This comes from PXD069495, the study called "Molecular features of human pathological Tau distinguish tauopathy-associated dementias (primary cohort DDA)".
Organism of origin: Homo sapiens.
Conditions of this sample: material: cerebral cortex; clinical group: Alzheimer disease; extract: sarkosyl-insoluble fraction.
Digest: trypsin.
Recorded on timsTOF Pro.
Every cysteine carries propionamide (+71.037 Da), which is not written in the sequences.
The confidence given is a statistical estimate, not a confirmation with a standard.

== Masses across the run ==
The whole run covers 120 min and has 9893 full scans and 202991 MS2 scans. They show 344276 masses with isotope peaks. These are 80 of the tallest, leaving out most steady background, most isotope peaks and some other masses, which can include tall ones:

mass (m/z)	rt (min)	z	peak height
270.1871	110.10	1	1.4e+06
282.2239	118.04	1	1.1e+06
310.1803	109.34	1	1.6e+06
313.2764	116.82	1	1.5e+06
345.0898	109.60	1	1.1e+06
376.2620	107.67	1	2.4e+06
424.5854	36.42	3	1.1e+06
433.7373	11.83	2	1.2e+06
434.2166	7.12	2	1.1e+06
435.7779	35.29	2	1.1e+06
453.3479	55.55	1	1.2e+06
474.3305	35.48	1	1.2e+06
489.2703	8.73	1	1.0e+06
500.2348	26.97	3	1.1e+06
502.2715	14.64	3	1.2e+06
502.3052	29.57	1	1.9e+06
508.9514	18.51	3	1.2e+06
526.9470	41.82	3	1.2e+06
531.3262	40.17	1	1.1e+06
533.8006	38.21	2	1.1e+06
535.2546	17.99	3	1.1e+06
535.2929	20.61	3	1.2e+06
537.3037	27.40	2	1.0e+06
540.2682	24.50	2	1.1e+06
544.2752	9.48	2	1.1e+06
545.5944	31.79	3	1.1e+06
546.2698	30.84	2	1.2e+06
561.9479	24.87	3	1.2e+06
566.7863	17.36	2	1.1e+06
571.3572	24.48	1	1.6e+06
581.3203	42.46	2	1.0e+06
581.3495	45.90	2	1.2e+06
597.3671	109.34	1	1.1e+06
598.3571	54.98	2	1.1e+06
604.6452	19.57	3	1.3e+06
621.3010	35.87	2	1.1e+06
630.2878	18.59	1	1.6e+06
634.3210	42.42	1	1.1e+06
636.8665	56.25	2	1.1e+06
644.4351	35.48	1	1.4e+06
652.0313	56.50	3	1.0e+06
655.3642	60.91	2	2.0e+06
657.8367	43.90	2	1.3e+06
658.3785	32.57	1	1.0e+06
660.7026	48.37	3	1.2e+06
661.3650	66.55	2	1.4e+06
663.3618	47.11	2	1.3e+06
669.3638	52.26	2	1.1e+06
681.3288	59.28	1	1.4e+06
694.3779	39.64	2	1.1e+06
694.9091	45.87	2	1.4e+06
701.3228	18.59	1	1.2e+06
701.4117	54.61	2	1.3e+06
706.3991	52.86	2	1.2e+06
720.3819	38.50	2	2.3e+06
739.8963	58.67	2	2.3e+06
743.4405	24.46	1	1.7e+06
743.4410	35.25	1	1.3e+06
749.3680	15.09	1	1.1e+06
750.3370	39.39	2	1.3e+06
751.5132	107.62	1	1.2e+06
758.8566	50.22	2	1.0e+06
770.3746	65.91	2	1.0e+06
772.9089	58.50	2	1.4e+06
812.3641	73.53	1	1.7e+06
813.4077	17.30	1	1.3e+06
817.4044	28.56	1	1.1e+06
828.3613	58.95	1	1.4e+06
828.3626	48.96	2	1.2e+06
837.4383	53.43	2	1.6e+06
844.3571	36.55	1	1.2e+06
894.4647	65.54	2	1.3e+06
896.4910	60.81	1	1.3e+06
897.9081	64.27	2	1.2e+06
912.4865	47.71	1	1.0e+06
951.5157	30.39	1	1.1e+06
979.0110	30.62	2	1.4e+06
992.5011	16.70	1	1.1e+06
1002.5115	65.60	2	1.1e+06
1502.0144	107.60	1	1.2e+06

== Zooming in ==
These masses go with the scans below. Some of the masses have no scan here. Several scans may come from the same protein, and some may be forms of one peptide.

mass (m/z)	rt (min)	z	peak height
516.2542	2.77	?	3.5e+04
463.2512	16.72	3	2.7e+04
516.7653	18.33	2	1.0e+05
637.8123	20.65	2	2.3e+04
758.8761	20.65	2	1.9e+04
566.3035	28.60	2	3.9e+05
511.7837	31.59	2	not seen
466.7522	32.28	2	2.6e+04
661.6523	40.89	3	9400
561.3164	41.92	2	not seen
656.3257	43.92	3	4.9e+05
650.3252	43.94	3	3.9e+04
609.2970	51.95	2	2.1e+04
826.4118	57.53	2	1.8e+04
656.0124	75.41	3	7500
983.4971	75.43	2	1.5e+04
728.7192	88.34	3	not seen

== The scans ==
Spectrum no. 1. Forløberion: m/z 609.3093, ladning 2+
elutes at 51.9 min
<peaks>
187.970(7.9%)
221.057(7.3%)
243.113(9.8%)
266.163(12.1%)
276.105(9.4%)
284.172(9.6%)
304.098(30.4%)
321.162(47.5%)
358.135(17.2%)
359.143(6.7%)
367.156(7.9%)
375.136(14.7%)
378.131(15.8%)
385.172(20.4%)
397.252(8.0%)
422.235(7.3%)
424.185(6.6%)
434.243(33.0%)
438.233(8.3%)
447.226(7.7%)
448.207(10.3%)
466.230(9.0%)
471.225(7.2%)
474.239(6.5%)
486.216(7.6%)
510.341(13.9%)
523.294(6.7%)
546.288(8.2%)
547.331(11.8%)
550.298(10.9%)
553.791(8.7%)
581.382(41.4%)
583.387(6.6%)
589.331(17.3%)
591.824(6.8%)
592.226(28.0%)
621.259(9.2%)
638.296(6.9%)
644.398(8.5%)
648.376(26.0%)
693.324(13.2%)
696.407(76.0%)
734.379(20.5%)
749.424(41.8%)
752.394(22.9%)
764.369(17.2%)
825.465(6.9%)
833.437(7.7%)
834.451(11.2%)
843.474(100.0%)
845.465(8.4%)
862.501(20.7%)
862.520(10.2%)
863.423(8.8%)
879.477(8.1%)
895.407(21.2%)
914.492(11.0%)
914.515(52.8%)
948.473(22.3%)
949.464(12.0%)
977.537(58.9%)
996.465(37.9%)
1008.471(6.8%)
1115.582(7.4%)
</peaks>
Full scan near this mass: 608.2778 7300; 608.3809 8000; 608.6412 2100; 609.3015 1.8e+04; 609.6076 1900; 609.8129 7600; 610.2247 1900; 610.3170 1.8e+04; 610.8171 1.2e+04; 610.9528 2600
Assignments:
* 266.163 = y2-H2O
* 276.105 = a3
* 284.172 = y2
* 304.098 = b3
* 375.136 = b4
* 397.252 = y3
* 422.235 = y7++
* 447.226 = internal FN[Deamidated]AL
* 510.341 = y4
* 581.382 = y5
* 696.407 = y6
* 843.474 = y7
* 914.515 = y8
Candidate: DGMAFN[Deamidated]ALIHK (0.99)
From: Spectrin beta chain, non-erythrocytic 1 (SPTBN1, Q01082)

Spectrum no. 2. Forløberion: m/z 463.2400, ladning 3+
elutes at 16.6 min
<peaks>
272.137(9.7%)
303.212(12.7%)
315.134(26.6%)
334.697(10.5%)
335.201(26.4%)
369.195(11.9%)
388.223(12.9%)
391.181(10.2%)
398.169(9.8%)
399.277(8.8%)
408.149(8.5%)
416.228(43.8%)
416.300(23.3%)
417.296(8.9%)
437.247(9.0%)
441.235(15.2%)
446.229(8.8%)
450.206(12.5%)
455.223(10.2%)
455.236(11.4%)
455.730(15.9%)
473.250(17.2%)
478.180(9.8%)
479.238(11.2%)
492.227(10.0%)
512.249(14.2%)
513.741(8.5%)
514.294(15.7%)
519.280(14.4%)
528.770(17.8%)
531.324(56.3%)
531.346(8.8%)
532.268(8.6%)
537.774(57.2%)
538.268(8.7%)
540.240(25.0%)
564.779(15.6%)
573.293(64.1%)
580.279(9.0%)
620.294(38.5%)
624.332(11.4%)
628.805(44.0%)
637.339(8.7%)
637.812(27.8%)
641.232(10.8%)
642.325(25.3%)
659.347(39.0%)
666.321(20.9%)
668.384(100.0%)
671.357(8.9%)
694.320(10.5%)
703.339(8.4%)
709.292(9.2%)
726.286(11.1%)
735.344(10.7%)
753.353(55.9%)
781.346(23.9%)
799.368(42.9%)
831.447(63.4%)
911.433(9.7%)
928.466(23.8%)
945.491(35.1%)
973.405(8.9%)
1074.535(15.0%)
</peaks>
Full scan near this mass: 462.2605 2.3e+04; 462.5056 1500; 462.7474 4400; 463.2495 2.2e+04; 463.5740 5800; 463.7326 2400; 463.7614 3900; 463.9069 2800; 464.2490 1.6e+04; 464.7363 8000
Assignments:
* 303.212 = y2
* 334.697 = y5++
* 399.277 = y3-NH3
* 416.228 = y6++
* 416.300 = y3
* 473.250 = y7++
* 514.294 = y4-NH3
* 528.770 = y8-H2O++
* 531.324 = y4
* 537.774 = y8++
* 564.779 = y9-NH3++
* 573.293 = y9++
* 628.805 = y10-H2O++
* 637.812 = y10++
* 668.384 = y5
* 831.447 = y6
* 928.466 = y7-NH3
* 945.491 = y7
* 1074.535 = y8
Candidate: LEAENYHDIKR (0.99)
From: Spectrin beta chain, non-erythrocytic 1 (SPTBN1, Q01082)

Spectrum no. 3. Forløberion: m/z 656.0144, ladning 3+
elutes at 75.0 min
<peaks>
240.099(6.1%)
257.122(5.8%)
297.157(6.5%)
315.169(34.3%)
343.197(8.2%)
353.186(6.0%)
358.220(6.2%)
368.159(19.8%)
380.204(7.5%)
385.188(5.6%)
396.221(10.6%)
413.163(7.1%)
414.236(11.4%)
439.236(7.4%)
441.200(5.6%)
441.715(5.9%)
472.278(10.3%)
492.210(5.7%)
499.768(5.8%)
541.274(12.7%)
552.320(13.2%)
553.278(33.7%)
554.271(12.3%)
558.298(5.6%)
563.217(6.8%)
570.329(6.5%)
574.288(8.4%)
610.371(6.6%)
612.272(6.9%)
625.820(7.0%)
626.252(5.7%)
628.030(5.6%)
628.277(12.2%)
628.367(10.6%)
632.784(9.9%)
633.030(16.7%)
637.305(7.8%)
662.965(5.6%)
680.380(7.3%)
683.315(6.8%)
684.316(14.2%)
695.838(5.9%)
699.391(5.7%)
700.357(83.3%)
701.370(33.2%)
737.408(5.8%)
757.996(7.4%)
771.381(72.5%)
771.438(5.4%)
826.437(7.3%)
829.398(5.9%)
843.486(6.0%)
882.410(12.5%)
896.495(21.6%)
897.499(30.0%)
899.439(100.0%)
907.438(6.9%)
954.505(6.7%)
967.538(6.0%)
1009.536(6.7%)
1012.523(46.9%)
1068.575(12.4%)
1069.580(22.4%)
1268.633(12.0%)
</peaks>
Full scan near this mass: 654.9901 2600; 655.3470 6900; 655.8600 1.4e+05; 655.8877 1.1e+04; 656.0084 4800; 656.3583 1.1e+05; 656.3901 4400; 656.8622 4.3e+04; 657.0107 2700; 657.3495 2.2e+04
Assignments:
* 297.157 = b3-H2O
* 315.169 = b3
* 396.221 = b4-H2O
* 414.236 = b4
* 439.236 = y3
* 441.715 = y7-NH3++
* 552.320 = b6-H2O
* 553.278 = y4
* 570.329 = b6
* 625.820 = y10-H2O++
* 680.380 = b7-H2O
* 683.315 = y5-NH3
* 771.381 = y6
* 826.437 = b8
* 882.410 = y7-NH3
* 899.439 = y7
* 954.505 = b9
* 1012.523 = y8
* 1268.633 = y10
Candidate: NSLVGVQQQLQAFNTYR (0.99)
From: Spectrin beta chain, non-erythrocytic 1 (SPTBN1, Q01082)

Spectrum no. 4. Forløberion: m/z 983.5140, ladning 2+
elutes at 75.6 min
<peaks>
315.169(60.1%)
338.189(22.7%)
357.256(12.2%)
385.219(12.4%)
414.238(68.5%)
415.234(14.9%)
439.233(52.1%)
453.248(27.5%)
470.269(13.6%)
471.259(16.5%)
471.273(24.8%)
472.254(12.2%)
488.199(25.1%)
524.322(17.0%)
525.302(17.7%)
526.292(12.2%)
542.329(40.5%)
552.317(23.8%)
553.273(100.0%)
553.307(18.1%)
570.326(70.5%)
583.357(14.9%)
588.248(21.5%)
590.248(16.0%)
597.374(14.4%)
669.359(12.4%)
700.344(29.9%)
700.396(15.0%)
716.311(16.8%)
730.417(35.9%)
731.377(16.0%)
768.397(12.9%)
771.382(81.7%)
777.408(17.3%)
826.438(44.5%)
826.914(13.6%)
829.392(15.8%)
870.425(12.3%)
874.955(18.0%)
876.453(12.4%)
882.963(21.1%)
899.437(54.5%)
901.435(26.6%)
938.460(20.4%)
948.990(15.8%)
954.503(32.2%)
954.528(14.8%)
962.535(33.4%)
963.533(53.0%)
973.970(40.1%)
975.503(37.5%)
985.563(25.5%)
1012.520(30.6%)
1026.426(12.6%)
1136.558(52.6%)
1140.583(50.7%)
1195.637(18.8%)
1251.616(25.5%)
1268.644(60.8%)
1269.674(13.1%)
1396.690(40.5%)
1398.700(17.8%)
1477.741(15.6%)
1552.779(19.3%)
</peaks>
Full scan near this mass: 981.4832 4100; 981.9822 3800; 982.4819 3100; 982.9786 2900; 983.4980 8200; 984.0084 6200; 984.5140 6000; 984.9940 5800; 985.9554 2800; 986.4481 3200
Same neutral mass as scan 3, at another charge. Recurring here: scan 3's b8, b9, y3, y4, y6, y7, y8 and y10.
Assignments:
* 315.169 = b3
* 338.189 = y2
* 414.238 = b4
* 439.233 = y3
* 453.248 = b5-H2O
* 471.259 = b5
* 542.329 = a6
* 552.317 = b6-H2O
* 553.273 = y4
* 553.307 = b6-NH3
* 570.326 = b6
* 700.344 = y5
* 768.397 = y13-NH3++
* 771.382 = y6
* 826.438 = b8
* 882.963 = y15++
* 899.437 = y7
* 954.503 = b9
* 1012.520 = y8
* 1140.583 = y9
* 1195.637 = b11
* 1251.616 = y10-NH3
* 1268.644 = y10
* 1396.690 = y11
* 1477.741 = y12-H2O
* 1552.779 = y13
Candidate: NSLVGVQQQLQAFNTYR (0.99)
From: Spectrin beta chain, non-erythrocytic 1 (SPTBN1, Q01082)

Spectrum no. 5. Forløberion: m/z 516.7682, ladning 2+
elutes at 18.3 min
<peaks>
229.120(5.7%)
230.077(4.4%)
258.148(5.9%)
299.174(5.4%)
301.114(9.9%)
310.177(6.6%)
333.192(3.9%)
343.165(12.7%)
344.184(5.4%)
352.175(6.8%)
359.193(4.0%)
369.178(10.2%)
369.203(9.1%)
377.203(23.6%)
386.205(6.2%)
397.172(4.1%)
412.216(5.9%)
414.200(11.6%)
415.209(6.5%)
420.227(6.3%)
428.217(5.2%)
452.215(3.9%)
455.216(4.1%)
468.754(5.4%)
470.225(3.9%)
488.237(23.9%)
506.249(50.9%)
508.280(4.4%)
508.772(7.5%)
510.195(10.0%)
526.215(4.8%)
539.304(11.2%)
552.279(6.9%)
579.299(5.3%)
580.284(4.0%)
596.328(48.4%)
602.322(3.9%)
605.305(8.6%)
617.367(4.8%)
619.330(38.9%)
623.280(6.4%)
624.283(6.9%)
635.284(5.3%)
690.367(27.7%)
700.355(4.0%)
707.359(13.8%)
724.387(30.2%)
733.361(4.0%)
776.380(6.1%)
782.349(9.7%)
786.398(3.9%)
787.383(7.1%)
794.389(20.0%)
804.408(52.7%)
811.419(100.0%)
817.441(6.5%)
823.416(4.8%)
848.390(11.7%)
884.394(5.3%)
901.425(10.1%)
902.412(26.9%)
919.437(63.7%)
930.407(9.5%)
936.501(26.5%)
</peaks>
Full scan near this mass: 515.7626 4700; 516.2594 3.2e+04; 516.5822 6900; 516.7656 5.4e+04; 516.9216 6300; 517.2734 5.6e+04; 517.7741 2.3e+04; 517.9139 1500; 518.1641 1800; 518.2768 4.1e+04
Assignments:
* 229.120 = b2
* 230.077 = internal DN
* 258.148 = y2-H2O
* 299.174 = internal NAI
* 301.114 = internal DNA
* 343.165 = b3
* 344.184 = internal IET
* 359.193 = y3-H2O
* 377.203 = y3
* 386.205 = a4
* 397.172 = b4-NH3
* 414.200 = b4
* 428.217 = internal NAIE
* 488.237 = y4-H2O
* 506.249 = y4
* 619.330 = y5
* 690.367 = y6
* 786.398 = y7-H2O
* 787.383 = y7-NH3
* 804.408 = y7
* 901.425 = y8-H2O
* 902.412 = y8-NH3
* 919.437 = y8
Candidate: LDNAIETEK (0.99)
From: Spectrin beta chain, non-erythrocytic 1 (SPTBN1, Q01082)

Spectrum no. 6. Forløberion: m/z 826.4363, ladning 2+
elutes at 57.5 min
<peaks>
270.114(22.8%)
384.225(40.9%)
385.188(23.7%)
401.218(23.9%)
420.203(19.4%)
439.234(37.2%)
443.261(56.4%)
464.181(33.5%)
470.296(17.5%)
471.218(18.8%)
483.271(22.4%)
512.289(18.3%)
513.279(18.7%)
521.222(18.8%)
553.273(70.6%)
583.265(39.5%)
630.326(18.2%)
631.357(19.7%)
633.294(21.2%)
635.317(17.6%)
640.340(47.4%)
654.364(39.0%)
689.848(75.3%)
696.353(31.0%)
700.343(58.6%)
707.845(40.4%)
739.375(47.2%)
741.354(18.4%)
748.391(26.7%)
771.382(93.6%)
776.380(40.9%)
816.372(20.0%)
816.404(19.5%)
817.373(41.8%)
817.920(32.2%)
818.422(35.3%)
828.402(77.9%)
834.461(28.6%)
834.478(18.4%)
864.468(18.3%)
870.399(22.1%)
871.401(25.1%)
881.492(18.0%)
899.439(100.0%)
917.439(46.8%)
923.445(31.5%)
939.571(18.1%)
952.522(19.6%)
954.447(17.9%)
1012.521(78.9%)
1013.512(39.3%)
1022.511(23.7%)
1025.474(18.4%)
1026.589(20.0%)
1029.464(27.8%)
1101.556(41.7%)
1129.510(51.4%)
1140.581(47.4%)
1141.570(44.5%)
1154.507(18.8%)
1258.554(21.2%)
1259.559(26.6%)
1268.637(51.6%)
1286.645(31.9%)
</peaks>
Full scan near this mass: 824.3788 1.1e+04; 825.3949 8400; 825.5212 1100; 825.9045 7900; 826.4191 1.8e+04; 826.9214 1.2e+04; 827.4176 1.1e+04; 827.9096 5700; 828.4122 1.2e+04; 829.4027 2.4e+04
Against scan 4, this peptide measures about 314.16 Da lighter. Recurring here: scan 4's y3, y4, y5, y6, y7, y8, y9 and y10. Moved by the same mass: that scan's b8 to 512.289 (b5 here), b9 to 640.340 (b6 here), b11 to 881.492 (b8 here).
Assignments:
* 384.225 = b4
* 439.234 = y3
* 512.289 = b5
* 553.273 = y4
* 640.340 = b6
* 689.848 = y11-H2O++
* 700.343 = y5
* 739.375 = y12-H2O++
* 748.391 = y12++
* 771.382 = y6
* 817.920 = prec-NH3++
* 818.422 = prec-NH3++ iso1
* 864.468 = b8-NH3
* 881.492 = b8
* 899.439 = y7
* 952.522 = b9
* 1012.521 = y8
* 1140.581 = y9
* 1268.637 = y10
Candidate: VGVQQQLQAFNTYR (0.99)
From: Spectrin beta chain, non-erythrocytic 1 (SPTBN1, Q01082)

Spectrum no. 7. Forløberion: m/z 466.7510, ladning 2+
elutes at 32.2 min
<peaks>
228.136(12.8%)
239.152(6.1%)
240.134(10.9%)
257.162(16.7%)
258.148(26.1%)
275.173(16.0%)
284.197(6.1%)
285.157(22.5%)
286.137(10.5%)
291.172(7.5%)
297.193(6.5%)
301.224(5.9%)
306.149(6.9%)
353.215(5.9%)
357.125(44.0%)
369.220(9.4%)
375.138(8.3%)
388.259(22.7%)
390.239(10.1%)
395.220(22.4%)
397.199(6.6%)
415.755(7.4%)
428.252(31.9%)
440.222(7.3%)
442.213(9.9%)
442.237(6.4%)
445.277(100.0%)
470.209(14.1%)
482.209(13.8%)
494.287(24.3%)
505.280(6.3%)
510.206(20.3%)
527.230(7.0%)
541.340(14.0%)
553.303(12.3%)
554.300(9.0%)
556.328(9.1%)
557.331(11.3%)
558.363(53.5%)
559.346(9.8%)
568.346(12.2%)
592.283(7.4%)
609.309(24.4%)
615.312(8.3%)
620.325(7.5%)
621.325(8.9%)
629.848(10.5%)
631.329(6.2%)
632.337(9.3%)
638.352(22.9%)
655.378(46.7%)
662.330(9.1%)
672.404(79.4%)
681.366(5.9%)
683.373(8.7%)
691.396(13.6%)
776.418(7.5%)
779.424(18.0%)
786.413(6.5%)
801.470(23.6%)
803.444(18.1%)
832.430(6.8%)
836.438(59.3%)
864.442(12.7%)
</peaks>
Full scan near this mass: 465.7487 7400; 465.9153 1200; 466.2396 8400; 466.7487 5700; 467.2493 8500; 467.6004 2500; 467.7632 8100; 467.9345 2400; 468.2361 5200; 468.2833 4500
Assignments:
* 228.136 = internal NL
* 257.162 = y2-H2O
* 258.148 = y2-NH3
* 275.173 = y2
* 284.197 = internal LGL
* 285.157 = internal NLG
* 357.125 = b3-H2O
* 375.138 = b3
* 388.259 = y3
* 428.252 = y4-NH3
* 445.277 = y4
* 470.209 = b4-H2O
* 527.230 = b5-H2O
* 541.340 = y5-NH3
* 558.363 = y5
* 655.378 = y6-NH3
* 672.404 = y6
* 786.413 = y7-NH3
* 803.444 = y7
Candidate: EMNLGLQK (0.99)
From: Spectrin beta chain, non-erythrocytic 1 (SPTBN1, Q01082)

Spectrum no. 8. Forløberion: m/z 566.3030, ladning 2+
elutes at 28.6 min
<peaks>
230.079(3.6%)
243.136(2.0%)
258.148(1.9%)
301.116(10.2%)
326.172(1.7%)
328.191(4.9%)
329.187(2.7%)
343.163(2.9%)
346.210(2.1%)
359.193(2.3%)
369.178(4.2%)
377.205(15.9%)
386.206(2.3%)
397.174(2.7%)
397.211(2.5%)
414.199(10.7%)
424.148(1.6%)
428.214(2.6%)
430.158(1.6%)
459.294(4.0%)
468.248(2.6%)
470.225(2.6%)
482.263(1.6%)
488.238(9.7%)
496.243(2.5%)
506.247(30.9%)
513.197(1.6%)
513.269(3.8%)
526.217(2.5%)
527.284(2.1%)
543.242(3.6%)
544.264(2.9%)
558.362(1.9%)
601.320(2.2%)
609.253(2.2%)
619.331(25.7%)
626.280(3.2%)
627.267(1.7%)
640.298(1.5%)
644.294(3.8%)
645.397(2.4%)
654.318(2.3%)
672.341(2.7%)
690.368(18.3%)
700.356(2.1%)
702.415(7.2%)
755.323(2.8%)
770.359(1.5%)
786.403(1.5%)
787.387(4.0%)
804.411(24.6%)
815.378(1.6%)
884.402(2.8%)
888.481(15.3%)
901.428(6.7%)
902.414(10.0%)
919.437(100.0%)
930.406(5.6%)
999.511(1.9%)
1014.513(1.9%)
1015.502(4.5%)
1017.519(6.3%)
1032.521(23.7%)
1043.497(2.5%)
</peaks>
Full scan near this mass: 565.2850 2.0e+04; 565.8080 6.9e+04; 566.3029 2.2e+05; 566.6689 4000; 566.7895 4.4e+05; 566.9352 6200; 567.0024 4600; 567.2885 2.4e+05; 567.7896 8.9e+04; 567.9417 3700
Compared with scan 5, this peptide measures about 99.07 Da heavier. Recurring here: that scan's y3, y4, y5, y6, y7 and y8. Shifted by that mass: scan 5's b2 to 328.191 (b3 here), b4 to 513.269 (b5 here).
Assignments:
* 230.079 = internal DN
* 258.148 = y2-H2O
* 301.116 = internal DNA
* 328.191 = b3
* 343.163 = internal LDN
* 359.193 = y3-H2O
* 377.205 = y3
* 414.199 = internal LDNA
* 428.214 = internal NAIE
* 488.238 = y4-H2O
* 496.243 = b5-NH3
* 506.247 = y4
* 513.269 = b5
* 601.320 = y5-H2O
* 619.331 = y5
* 690.368 = y6
* 786.403 = y7-H2O
* 787.387 = y7-NH3
* 804.411 = y7
* 901.428 = y8-H2O
* 902.414 = y8-NH3
* 919.437 = y8
* 1014.513 = y9-H2O
* 1015.502 = y9-NH3
* 1032.521 = y9
Candidate: VLDNAIETEK (0.99)
From: Spectrin beta chain, non-erythrocytic 1 (SPTBN1, Q01082)
Probably mixed in: IEGEGSVLQAK, charge 2, m/z 565.81; its peaks: b2 243.136, y3 346.210, y4 459.294, y5 558.362, y6 645.397, y7 702.415, y9 888.481, y10 1017.519

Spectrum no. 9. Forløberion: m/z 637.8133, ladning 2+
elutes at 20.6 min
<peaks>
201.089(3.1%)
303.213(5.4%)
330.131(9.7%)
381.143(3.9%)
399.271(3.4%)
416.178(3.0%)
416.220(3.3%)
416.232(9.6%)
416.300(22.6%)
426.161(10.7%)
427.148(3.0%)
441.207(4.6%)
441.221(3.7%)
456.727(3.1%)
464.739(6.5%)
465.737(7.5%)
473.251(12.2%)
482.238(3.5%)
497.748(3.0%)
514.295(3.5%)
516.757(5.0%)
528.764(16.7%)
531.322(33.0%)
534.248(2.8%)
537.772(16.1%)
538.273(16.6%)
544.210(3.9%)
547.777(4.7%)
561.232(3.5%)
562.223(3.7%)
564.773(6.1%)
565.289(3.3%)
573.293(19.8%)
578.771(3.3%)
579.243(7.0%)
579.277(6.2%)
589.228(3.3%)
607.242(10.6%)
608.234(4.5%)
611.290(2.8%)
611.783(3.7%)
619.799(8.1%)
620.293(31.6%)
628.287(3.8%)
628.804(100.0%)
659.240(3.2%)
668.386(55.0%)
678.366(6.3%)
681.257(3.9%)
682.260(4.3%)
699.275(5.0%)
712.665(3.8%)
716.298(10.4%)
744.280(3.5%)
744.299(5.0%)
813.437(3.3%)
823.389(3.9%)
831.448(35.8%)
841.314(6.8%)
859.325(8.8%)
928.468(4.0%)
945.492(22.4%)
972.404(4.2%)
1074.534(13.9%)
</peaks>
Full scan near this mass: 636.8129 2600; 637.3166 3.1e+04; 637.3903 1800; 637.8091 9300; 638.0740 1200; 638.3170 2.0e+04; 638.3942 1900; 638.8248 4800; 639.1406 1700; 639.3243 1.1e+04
Against scan 2, the neutral mass is about 113.09 Da lighter. Recurring here: scan 2's y5, y6, y6++, y7, y7++, y8, y8++ and y9++.
Assignments:
* 201.089 = b2
* 303.213 = y2
* 330.131 = b3
* 399.271 = y3-NH3
* 416.232 = y6++
* 416.300 = y3
* 426.161 = b4-H2O
* 427.148 = b4-NH3
* 464.739 = y7-NH3++
* 473.251 = y7++
* 514.295 = y4-NH3
* 528.764 = y8-H2O++
* 531.322 = y4
* 537.772 = y8++
* 538.273 = y8++ iso1
* 564.773 = y9-NH3++
* 573.293 = y9++
* 579.243 = a5
* 589.228 = b5-H2O
* 607.242 = b5
* 628.804 = prec-H2O++
* 668.386 = y5
* 716.298 = a6
* 744.299 = b6
* 813.437 = y6-H2O
* 831.448 = y6
* 841.314 = b7-H2O
* 859.325 = b7
* 928.468 = y7-NH3
* 945.492 = y7
* 972.404 = b8
* 1074.534 = y8
Candidate: EAENYHDIKR (0.99)
From: Spectrin beta chain, non-erythrocytic 1 (SPTBN1, Q01082)

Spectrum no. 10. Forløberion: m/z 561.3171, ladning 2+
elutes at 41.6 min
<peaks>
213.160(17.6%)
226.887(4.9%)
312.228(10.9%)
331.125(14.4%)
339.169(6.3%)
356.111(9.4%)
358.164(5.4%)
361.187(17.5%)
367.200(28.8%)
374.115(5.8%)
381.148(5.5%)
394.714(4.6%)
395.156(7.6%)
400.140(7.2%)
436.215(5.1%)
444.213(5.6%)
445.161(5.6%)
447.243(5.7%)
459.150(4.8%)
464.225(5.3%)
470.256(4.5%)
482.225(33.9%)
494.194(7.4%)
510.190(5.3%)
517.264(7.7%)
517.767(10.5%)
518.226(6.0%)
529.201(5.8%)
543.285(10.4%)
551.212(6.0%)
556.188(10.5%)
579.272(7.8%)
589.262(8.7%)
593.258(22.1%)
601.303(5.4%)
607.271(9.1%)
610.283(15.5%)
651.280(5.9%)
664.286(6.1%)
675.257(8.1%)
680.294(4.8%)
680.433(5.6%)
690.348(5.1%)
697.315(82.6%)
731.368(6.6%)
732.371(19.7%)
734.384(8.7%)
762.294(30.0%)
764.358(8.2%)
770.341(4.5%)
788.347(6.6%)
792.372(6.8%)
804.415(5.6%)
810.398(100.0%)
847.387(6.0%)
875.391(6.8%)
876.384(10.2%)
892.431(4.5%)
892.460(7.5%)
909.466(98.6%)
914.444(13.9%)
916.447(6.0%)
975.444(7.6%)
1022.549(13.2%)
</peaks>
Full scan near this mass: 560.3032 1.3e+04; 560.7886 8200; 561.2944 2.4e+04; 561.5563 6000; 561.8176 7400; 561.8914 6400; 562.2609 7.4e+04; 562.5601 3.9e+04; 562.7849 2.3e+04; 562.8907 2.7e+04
Assignments:
* 213.160 = b2
* 312.228 = b3
* 331.125 = internal SQD
* 367.200 = y3
* 482.225 = y4
* 593.258 = y5-NH3
* 610.283 = y5
* 680.294 = y6-NH3
* 697.315 = y6
* 810.398 = y7
* 892.431 = y8-NH3
* 909.466 = y8
* 1022.549 = y9
Candidate: VLVLSQDYGK (0.99)
From: Spectrin beta chain, non-erythrocytic 1 (SPTBN1, Q01082)

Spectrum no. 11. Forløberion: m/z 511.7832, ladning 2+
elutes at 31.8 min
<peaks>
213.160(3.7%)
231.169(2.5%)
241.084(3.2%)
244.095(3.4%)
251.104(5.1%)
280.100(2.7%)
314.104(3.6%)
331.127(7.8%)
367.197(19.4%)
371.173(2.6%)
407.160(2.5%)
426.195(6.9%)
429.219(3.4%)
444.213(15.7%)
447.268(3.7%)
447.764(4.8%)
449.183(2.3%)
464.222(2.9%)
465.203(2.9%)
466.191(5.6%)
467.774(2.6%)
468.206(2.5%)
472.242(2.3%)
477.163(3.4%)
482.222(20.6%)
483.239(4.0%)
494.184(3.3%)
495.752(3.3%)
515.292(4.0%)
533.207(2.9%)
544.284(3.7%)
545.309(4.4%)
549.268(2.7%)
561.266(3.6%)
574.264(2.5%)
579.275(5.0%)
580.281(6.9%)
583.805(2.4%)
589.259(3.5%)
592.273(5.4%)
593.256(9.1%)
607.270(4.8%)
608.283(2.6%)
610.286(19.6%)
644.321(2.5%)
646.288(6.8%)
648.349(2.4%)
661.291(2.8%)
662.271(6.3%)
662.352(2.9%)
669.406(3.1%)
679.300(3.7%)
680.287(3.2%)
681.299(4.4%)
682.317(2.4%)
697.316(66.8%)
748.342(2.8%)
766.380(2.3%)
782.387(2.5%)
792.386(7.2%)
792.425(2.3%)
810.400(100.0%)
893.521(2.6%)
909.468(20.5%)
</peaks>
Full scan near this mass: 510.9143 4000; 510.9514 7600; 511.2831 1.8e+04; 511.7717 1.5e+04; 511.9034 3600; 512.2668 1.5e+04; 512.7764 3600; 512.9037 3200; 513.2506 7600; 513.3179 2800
Against scan 10, this peptide measures about 99.07 Da lighter. Shared peaks include that scan's y3, y4, y5, y6, y7 and y8. Shifted by that mass: that scan's b3 to 213.160 (b2 here).
Assignments:
* 213.160 = b2
* 244.095 = internal QD
* 331.127 = internal SQD
* 367.197 = y3
* 465.203 = y4-NH3
* 482.222 = y4
* 592.273 = y5-H2O
* 593.256 = y5-NH3
* 610.286 = y5
* 679.300 = y6-H2O
* 680.287 = y6-NH3
* 697.316 = y6
* 792.386 = y7-H2O
* 810.400 = y7
* 909.468 = y8
Candidate: LVLSQDYGK (0.99)
From: Spectrin beta chain, non-erythrocytic 1 (SPTBN1, Q01082)

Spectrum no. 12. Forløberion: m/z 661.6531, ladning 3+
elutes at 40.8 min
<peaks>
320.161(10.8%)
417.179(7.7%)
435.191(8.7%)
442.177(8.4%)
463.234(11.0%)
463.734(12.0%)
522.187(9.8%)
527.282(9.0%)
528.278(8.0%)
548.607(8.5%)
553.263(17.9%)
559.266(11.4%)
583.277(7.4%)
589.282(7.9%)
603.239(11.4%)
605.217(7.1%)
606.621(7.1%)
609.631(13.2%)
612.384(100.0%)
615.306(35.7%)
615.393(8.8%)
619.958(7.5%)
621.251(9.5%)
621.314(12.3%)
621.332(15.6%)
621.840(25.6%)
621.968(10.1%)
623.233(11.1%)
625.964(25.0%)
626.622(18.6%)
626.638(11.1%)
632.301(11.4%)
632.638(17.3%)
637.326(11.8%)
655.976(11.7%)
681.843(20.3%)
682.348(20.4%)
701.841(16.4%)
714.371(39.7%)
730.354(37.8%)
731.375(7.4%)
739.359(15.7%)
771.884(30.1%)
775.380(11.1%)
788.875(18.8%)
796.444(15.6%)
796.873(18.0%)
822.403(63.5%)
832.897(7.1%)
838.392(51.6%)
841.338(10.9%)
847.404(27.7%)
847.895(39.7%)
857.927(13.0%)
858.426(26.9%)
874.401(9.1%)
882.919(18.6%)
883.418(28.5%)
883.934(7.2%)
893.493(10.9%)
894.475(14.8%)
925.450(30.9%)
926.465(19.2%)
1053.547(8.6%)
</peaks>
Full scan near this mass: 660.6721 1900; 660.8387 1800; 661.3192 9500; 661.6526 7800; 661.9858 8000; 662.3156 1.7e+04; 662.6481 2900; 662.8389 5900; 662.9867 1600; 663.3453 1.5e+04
Assignments:
* 320.161 = b3
* 417.179 = b4-H2O
* 435.191 = b4
* 603.239 = b6-H2O
* 612.384 = y5
* 621.251 = b6
* 655.976 = prec-NH3+++
* 681.843 = y11++
* 682.348 = y11++ iso1
* 841.338 = b8
* 874.401 = y15-NH3++
* 882.919 = y15++
* 883.418 = y15++ iso1
Candidate: FATDGEGYKP[Oxidation]CDPQVIR (0.40); or something unlisted (0.60)
From: Spectrin beta chain, non-erythrocytic 1 (SPTBN1, Q01082), if the peptide is right

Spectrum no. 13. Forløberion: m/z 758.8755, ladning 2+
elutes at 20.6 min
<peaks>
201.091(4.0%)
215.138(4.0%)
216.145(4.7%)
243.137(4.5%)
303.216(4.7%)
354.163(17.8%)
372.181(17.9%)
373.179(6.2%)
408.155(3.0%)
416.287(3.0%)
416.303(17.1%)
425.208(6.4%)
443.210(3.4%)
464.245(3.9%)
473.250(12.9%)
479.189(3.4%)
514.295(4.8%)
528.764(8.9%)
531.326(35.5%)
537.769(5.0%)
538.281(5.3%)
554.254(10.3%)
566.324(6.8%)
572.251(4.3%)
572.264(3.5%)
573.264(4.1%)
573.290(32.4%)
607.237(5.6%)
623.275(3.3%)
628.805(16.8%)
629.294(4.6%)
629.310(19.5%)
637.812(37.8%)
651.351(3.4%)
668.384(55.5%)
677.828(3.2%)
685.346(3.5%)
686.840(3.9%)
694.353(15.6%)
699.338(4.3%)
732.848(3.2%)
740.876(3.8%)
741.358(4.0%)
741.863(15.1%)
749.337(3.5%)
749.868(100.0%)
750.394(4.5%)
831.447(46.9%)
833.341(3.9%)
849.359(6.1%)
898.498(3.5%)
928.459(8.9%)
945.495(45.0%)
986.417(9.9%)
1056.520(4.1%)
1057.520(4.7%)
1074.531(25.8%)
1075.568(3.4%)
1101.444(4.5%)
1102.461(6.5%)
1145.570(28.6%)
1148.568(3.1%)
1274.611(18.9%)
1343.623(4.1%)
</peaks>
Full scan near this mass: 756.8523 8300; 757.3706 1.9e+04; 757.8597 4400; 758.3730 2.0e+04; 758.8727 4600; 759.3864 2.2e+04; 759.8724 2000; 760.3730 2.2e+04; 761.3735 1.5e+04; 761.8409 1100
Against scan 2, the neutral mass is about 129.04 Da heavier. Recurring here: scan 2's y5, y6, y7, y7++, y8, y8++, y9++ and y10++.
Assignments:
* 215.138 = a2
* 243.137 = b2
* 303.216 = y2
* 354.163 = b3-H2O
* 372.181 = b3
* 416.303 = y3
* 425.208 = b4-H2O
* 443.210 = b4
* 464.245 = y7-H2O++
* 473.250 = y7++
* 514.295 = y4-NH3
* 528.764 = y8-H2O++
* 531.326 = y4
* 537.769 = y8++
* 554.254 = b5-H2O
* 572.251 = b5
* 573.290 = y9++
* 628.805 = y10-H2O++
* 629.294 = y10-NH3++
* 629.310 = y10-H2O++ iso1
* 637.812 = y10++
* 651.351 = y5-NH3
* 668.384 = y5
* 685.346 = y11-H2O++
* 694.353 = y11++
* 749.868 = prec-H2O++
* 831.447 = y6
* 849.359 = b7
* 928.459 = y7-NH3
* 945.495 = y7
* 986.417 = b8
* 1056.520 = y8-H2O
* 1057.520 = y8-NH3
* 1074.531 = y8
* 1101.444 = b9
* 1145.570 = y9
* 1274.611 = y10
Candidate: ELEAENYHDIKR (0.99)
From: Spectrin beta chain, non-erythrocytic 1 (SPTBN1, Q01082)

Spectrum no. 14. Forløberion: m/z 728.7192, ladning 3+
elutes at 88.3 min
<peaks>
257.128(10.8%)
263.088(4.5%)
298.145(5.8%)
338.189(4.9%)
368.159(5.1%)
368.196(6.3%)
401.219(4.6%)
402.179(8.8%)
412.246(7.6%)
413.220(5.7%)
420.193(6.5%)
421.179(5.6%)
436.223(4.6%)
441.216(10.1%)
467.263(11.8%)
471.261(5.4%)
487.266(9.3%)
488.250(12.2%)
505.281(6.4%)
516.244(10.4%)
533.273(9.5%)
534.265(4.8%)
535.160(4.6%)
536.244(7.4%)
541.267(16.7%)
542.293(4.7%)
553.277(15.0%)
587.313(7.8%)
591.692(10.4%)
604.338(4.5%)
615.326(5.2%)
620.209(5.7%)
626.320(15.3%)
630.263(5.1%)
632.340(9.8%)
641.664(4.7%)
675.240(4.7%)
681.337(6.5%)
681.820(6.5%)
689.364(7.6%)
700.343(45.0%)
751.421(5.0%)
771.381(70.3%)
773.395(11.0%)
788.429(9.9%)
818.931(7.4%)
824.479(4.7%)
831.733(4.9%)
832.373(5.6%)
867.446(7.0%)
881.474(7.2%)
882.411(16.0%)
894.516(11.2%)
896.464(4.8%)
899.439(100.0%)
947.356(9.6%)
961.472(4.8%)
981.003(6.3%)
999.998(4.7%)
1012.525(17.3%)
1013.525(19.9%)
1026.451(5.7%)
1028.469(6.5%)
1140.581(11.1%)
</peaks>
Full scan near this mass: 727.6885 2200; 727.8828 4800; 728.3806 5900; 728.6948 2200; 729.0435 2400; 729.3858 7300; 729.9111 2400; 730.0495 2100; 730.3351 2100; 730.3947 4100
Against scan 3, this peptide measures about 218.11 Da heavier. Recurring here: scan 3's y4, y6, y7 and y8. Moved by the same mass: scan 3's b3 to 533.273 (b5 here), b4 to 632.340 (b6 here), b6 to 788.429 (b8 here).
Assignments:
* 402.179 = b4-H2O
* 420.193 = b4
* 441.216 = y7-H2O++
* 505.281 = a5
* 516.244 = b5-NH3
* 533.273 = b5
* 536.244 = y4-NH3
* 553.277 = y4
* 632.340 = b6
* 689.364 = b7
* 700.343 = y5
* 771.381 = y6
* 788.429 = b8
* 882.411 = y7-NH3
* 899.439 = y7
* 1012.525 = y8
* 1013.525 = y8 iso1
* 1140.581 = y9
Candidate: FANSLVGVQQQLQAFNTYR (0.99)
From: Spectrin beta chain, non-erythrocytic 1 (SPTBN1, Q01082)

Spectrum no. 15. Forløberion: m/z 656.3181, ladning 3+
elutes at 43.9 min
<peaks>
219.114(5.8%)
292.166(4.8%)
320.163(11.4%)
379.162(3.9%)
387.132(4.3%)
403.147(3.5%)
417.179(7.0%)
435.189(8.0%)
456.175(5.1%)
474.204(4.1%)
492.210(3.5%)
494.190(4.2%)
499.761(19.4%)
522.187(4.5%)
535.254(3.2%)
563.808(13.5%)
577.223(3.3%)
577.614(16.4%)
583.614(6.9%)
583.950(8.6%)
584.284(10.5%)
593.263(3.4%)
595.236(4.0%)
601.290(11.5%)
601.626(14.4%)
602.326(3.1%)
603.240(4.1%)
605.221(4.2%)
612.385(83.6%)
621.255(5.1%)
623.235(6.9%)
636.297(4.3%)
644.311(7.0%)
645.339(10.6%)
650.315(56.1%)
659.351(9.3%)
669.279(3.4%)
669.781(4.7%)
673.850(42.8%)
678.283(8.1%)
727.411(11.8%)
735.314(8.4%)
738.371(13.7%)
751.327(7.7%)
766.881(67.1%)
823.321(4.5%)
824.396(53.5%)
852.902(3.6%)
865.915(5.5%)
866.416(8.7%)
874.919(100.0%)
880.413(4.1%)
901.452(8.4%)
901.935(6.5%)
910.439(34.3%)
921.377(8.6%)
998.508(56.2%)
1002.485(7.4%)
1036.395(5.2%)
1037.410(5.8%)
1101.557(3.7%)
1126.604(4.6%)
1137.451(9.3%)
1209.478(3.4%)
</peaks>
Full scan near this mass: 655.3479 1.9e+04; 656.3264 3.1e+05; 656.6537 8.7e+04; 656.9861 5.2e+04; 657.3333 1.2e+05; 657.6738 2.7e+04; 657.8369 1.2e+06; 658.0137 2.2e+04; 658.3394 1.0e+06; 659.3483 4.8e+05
Assignments:
* 219.114 = b2
* 292.166 = a3
* 320.163 = b3
* 387.132 = internal PCD
* 403.147 = internal TDGE
* 417.179 = b4-H2O
* 435.189 = b4
* 474.204 = b5-H2O
* 492.210 = b5
* 499.761 = y8++
* 563.808 = y9++
* 583.614 = y15+++
* 583.950 = y15+++ iso1
* 584.284 = y15+++ iso2
* 593.263 = a6
* 603.240 = b6-H2O
* 612.385 = y5
* 621.255 = b6
* 645.339 = y10++
* 650.315 = prec-H2O+++
* 669.279 = b12-H2O++
* 669.781 = b12-H2O++ iso1
* 673.850 = y11++
* 727.411 = y6
* 738.371 = y12++
* 766.881 = y13++
* 823.321 = b8-H2O
* 824.396 = y14++
* 865.915 = y15-H2O++
* 866.416 = y15-H2O++ iso1
* 874.919 = y15++
* 901.452 = y7
* 901.935 = y16-NH3++
* 910.439 = y16++
* 998.508 = y8
* 1126.604 = y9
Candidate: FATDGEGYKPCDPQVIR (0.99)
From: Spectrin beta chain, non-erythrocytic 1 (SPTBN1, Q01082)

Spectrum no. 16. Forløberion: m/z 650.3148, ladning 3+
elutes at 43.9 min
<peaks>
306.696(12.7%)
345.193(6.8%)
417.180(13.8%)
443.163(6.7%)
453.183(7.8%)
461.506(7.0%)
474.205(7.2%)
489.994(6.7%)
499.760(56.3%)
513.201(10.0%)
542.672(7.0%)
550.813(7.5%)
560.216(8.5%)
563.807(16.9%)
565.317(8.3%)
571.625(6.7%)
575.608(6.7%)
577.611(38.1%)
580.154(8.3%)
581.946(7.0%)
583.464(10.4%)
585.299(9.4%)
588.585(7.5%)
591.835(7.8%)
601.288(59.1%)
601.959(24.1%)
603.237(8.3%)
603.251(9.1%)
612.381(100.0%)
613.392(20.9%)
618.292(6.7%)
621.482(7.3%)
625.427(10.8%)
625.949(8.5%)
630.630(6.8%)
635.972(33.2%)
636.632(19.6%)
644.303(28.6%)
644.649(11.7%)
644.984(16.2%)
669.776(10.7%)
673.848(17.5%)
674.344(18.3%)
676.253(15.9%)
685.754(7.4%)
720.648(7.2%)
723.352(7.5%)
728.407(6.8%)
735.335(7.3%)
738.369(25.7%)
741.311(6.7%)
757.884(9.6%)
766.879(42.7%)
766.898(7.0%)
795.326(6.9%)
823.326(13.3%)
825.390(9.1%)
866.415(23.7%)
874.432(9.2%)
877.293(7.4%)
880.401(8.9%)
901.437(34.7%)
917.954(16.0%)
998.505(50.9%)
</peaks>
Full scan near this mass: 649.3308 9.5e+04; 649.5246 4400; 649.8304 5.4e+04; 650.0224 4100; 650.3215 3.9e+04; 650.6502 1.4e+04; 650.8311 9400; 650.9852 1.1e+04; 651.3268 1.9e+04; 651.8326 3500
Assignments:
* 306.696 = y5++
* 417.180 = b4
* 474.205 = b5
* 499.760 = y8++
* 563.807 = y9++
* 577.611 = y15+++
* 601.288 = y16+++
* 603.237 = b6
* 603.251 = b11-NH3++
* 612.381 = y5
* 644.303 = prec-H2O+++
* 644.649 = prec-NH3+++
* 644.984 = prec-NH3+++ iso1
* 673.848 = y11++
* 674.344 = y11++ iso1
* 738.369 = y12++
* 757.884 = y13-H2O++
* 766.879 = y13++
* 795.326 = a8
* 823.326 = b8
* 901.437 = y16++
* 998.505 = y8
Candidate: FAT[Dehydrated]DGEGYKPCDPQVIR (0.25); or FATD[Dehydrated]GEGYKPCDPQVIR (0.15); or something unlisted (0.60)
The peaks do not settle the modification site.
From: Spectrin beta chain, non-erythrocytic 1 (SPTBN1, Q01082), if the peptide is right

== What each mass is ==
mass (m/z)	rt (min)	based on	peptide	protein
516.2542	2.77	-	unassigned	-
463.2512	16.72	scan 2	LEAENYHDIKR	SPTBN1
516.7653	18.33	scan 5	LDNAIETEK	SPTBN1
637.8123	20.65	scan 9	EAENYHDIKR	SPTBN1
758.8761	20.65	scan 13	ELEAENYHDIKR	SPTBN1
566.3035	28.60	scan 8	VLDNAIETEK	SPTBN1
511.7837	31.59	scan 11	LVLSQDYGK	SPTBN1
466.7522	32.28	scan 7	EMNLGLQK	SPTBN1
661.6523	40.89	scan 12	FATDGEGYKP[Oxidation]CDPQVIR (only a guess)	SPTBN1, if the peptide is right
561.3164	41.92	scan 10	VLVLSQDYGK	SPTBN1
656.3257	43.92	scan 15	FATDGEGYKPCDPQVIR	SPTBN1
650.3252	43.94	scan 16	FAT[Dehydrated]DGEGYKPCDPQVIR (only a guess)	SPTBN1, if the peptide is right
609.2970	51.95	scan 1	DGMAFN[Deamidated]ALIHK	SPTBN1
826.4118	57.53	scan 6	VGVQQQLQAFNTYR	SPTBN1
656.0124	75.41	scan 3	NSLVGVQQQLQAFNTYR	SPTBN1
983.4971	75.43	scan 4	NSLVGVQQQLQAFNTYR	SPTBN1
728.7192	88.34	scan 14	FANSLVGVQQQLQAFNTYR	SPTBN1

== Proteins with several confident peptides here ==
- Scans 1, 2, 3, 4, 5, 6, 7, 8, 9, 10, 11, 13, 14 and 15: 13 peptides of Spectrin beta chain, non-erythrocytic 1 (SPTBN1, Q01082). These scans cover residues 204-214, 293-302, 330-348, 487-498, 525-532, 549-558 and 594-610 of its 2364 residues. Scans 12 and 16 may belong here too.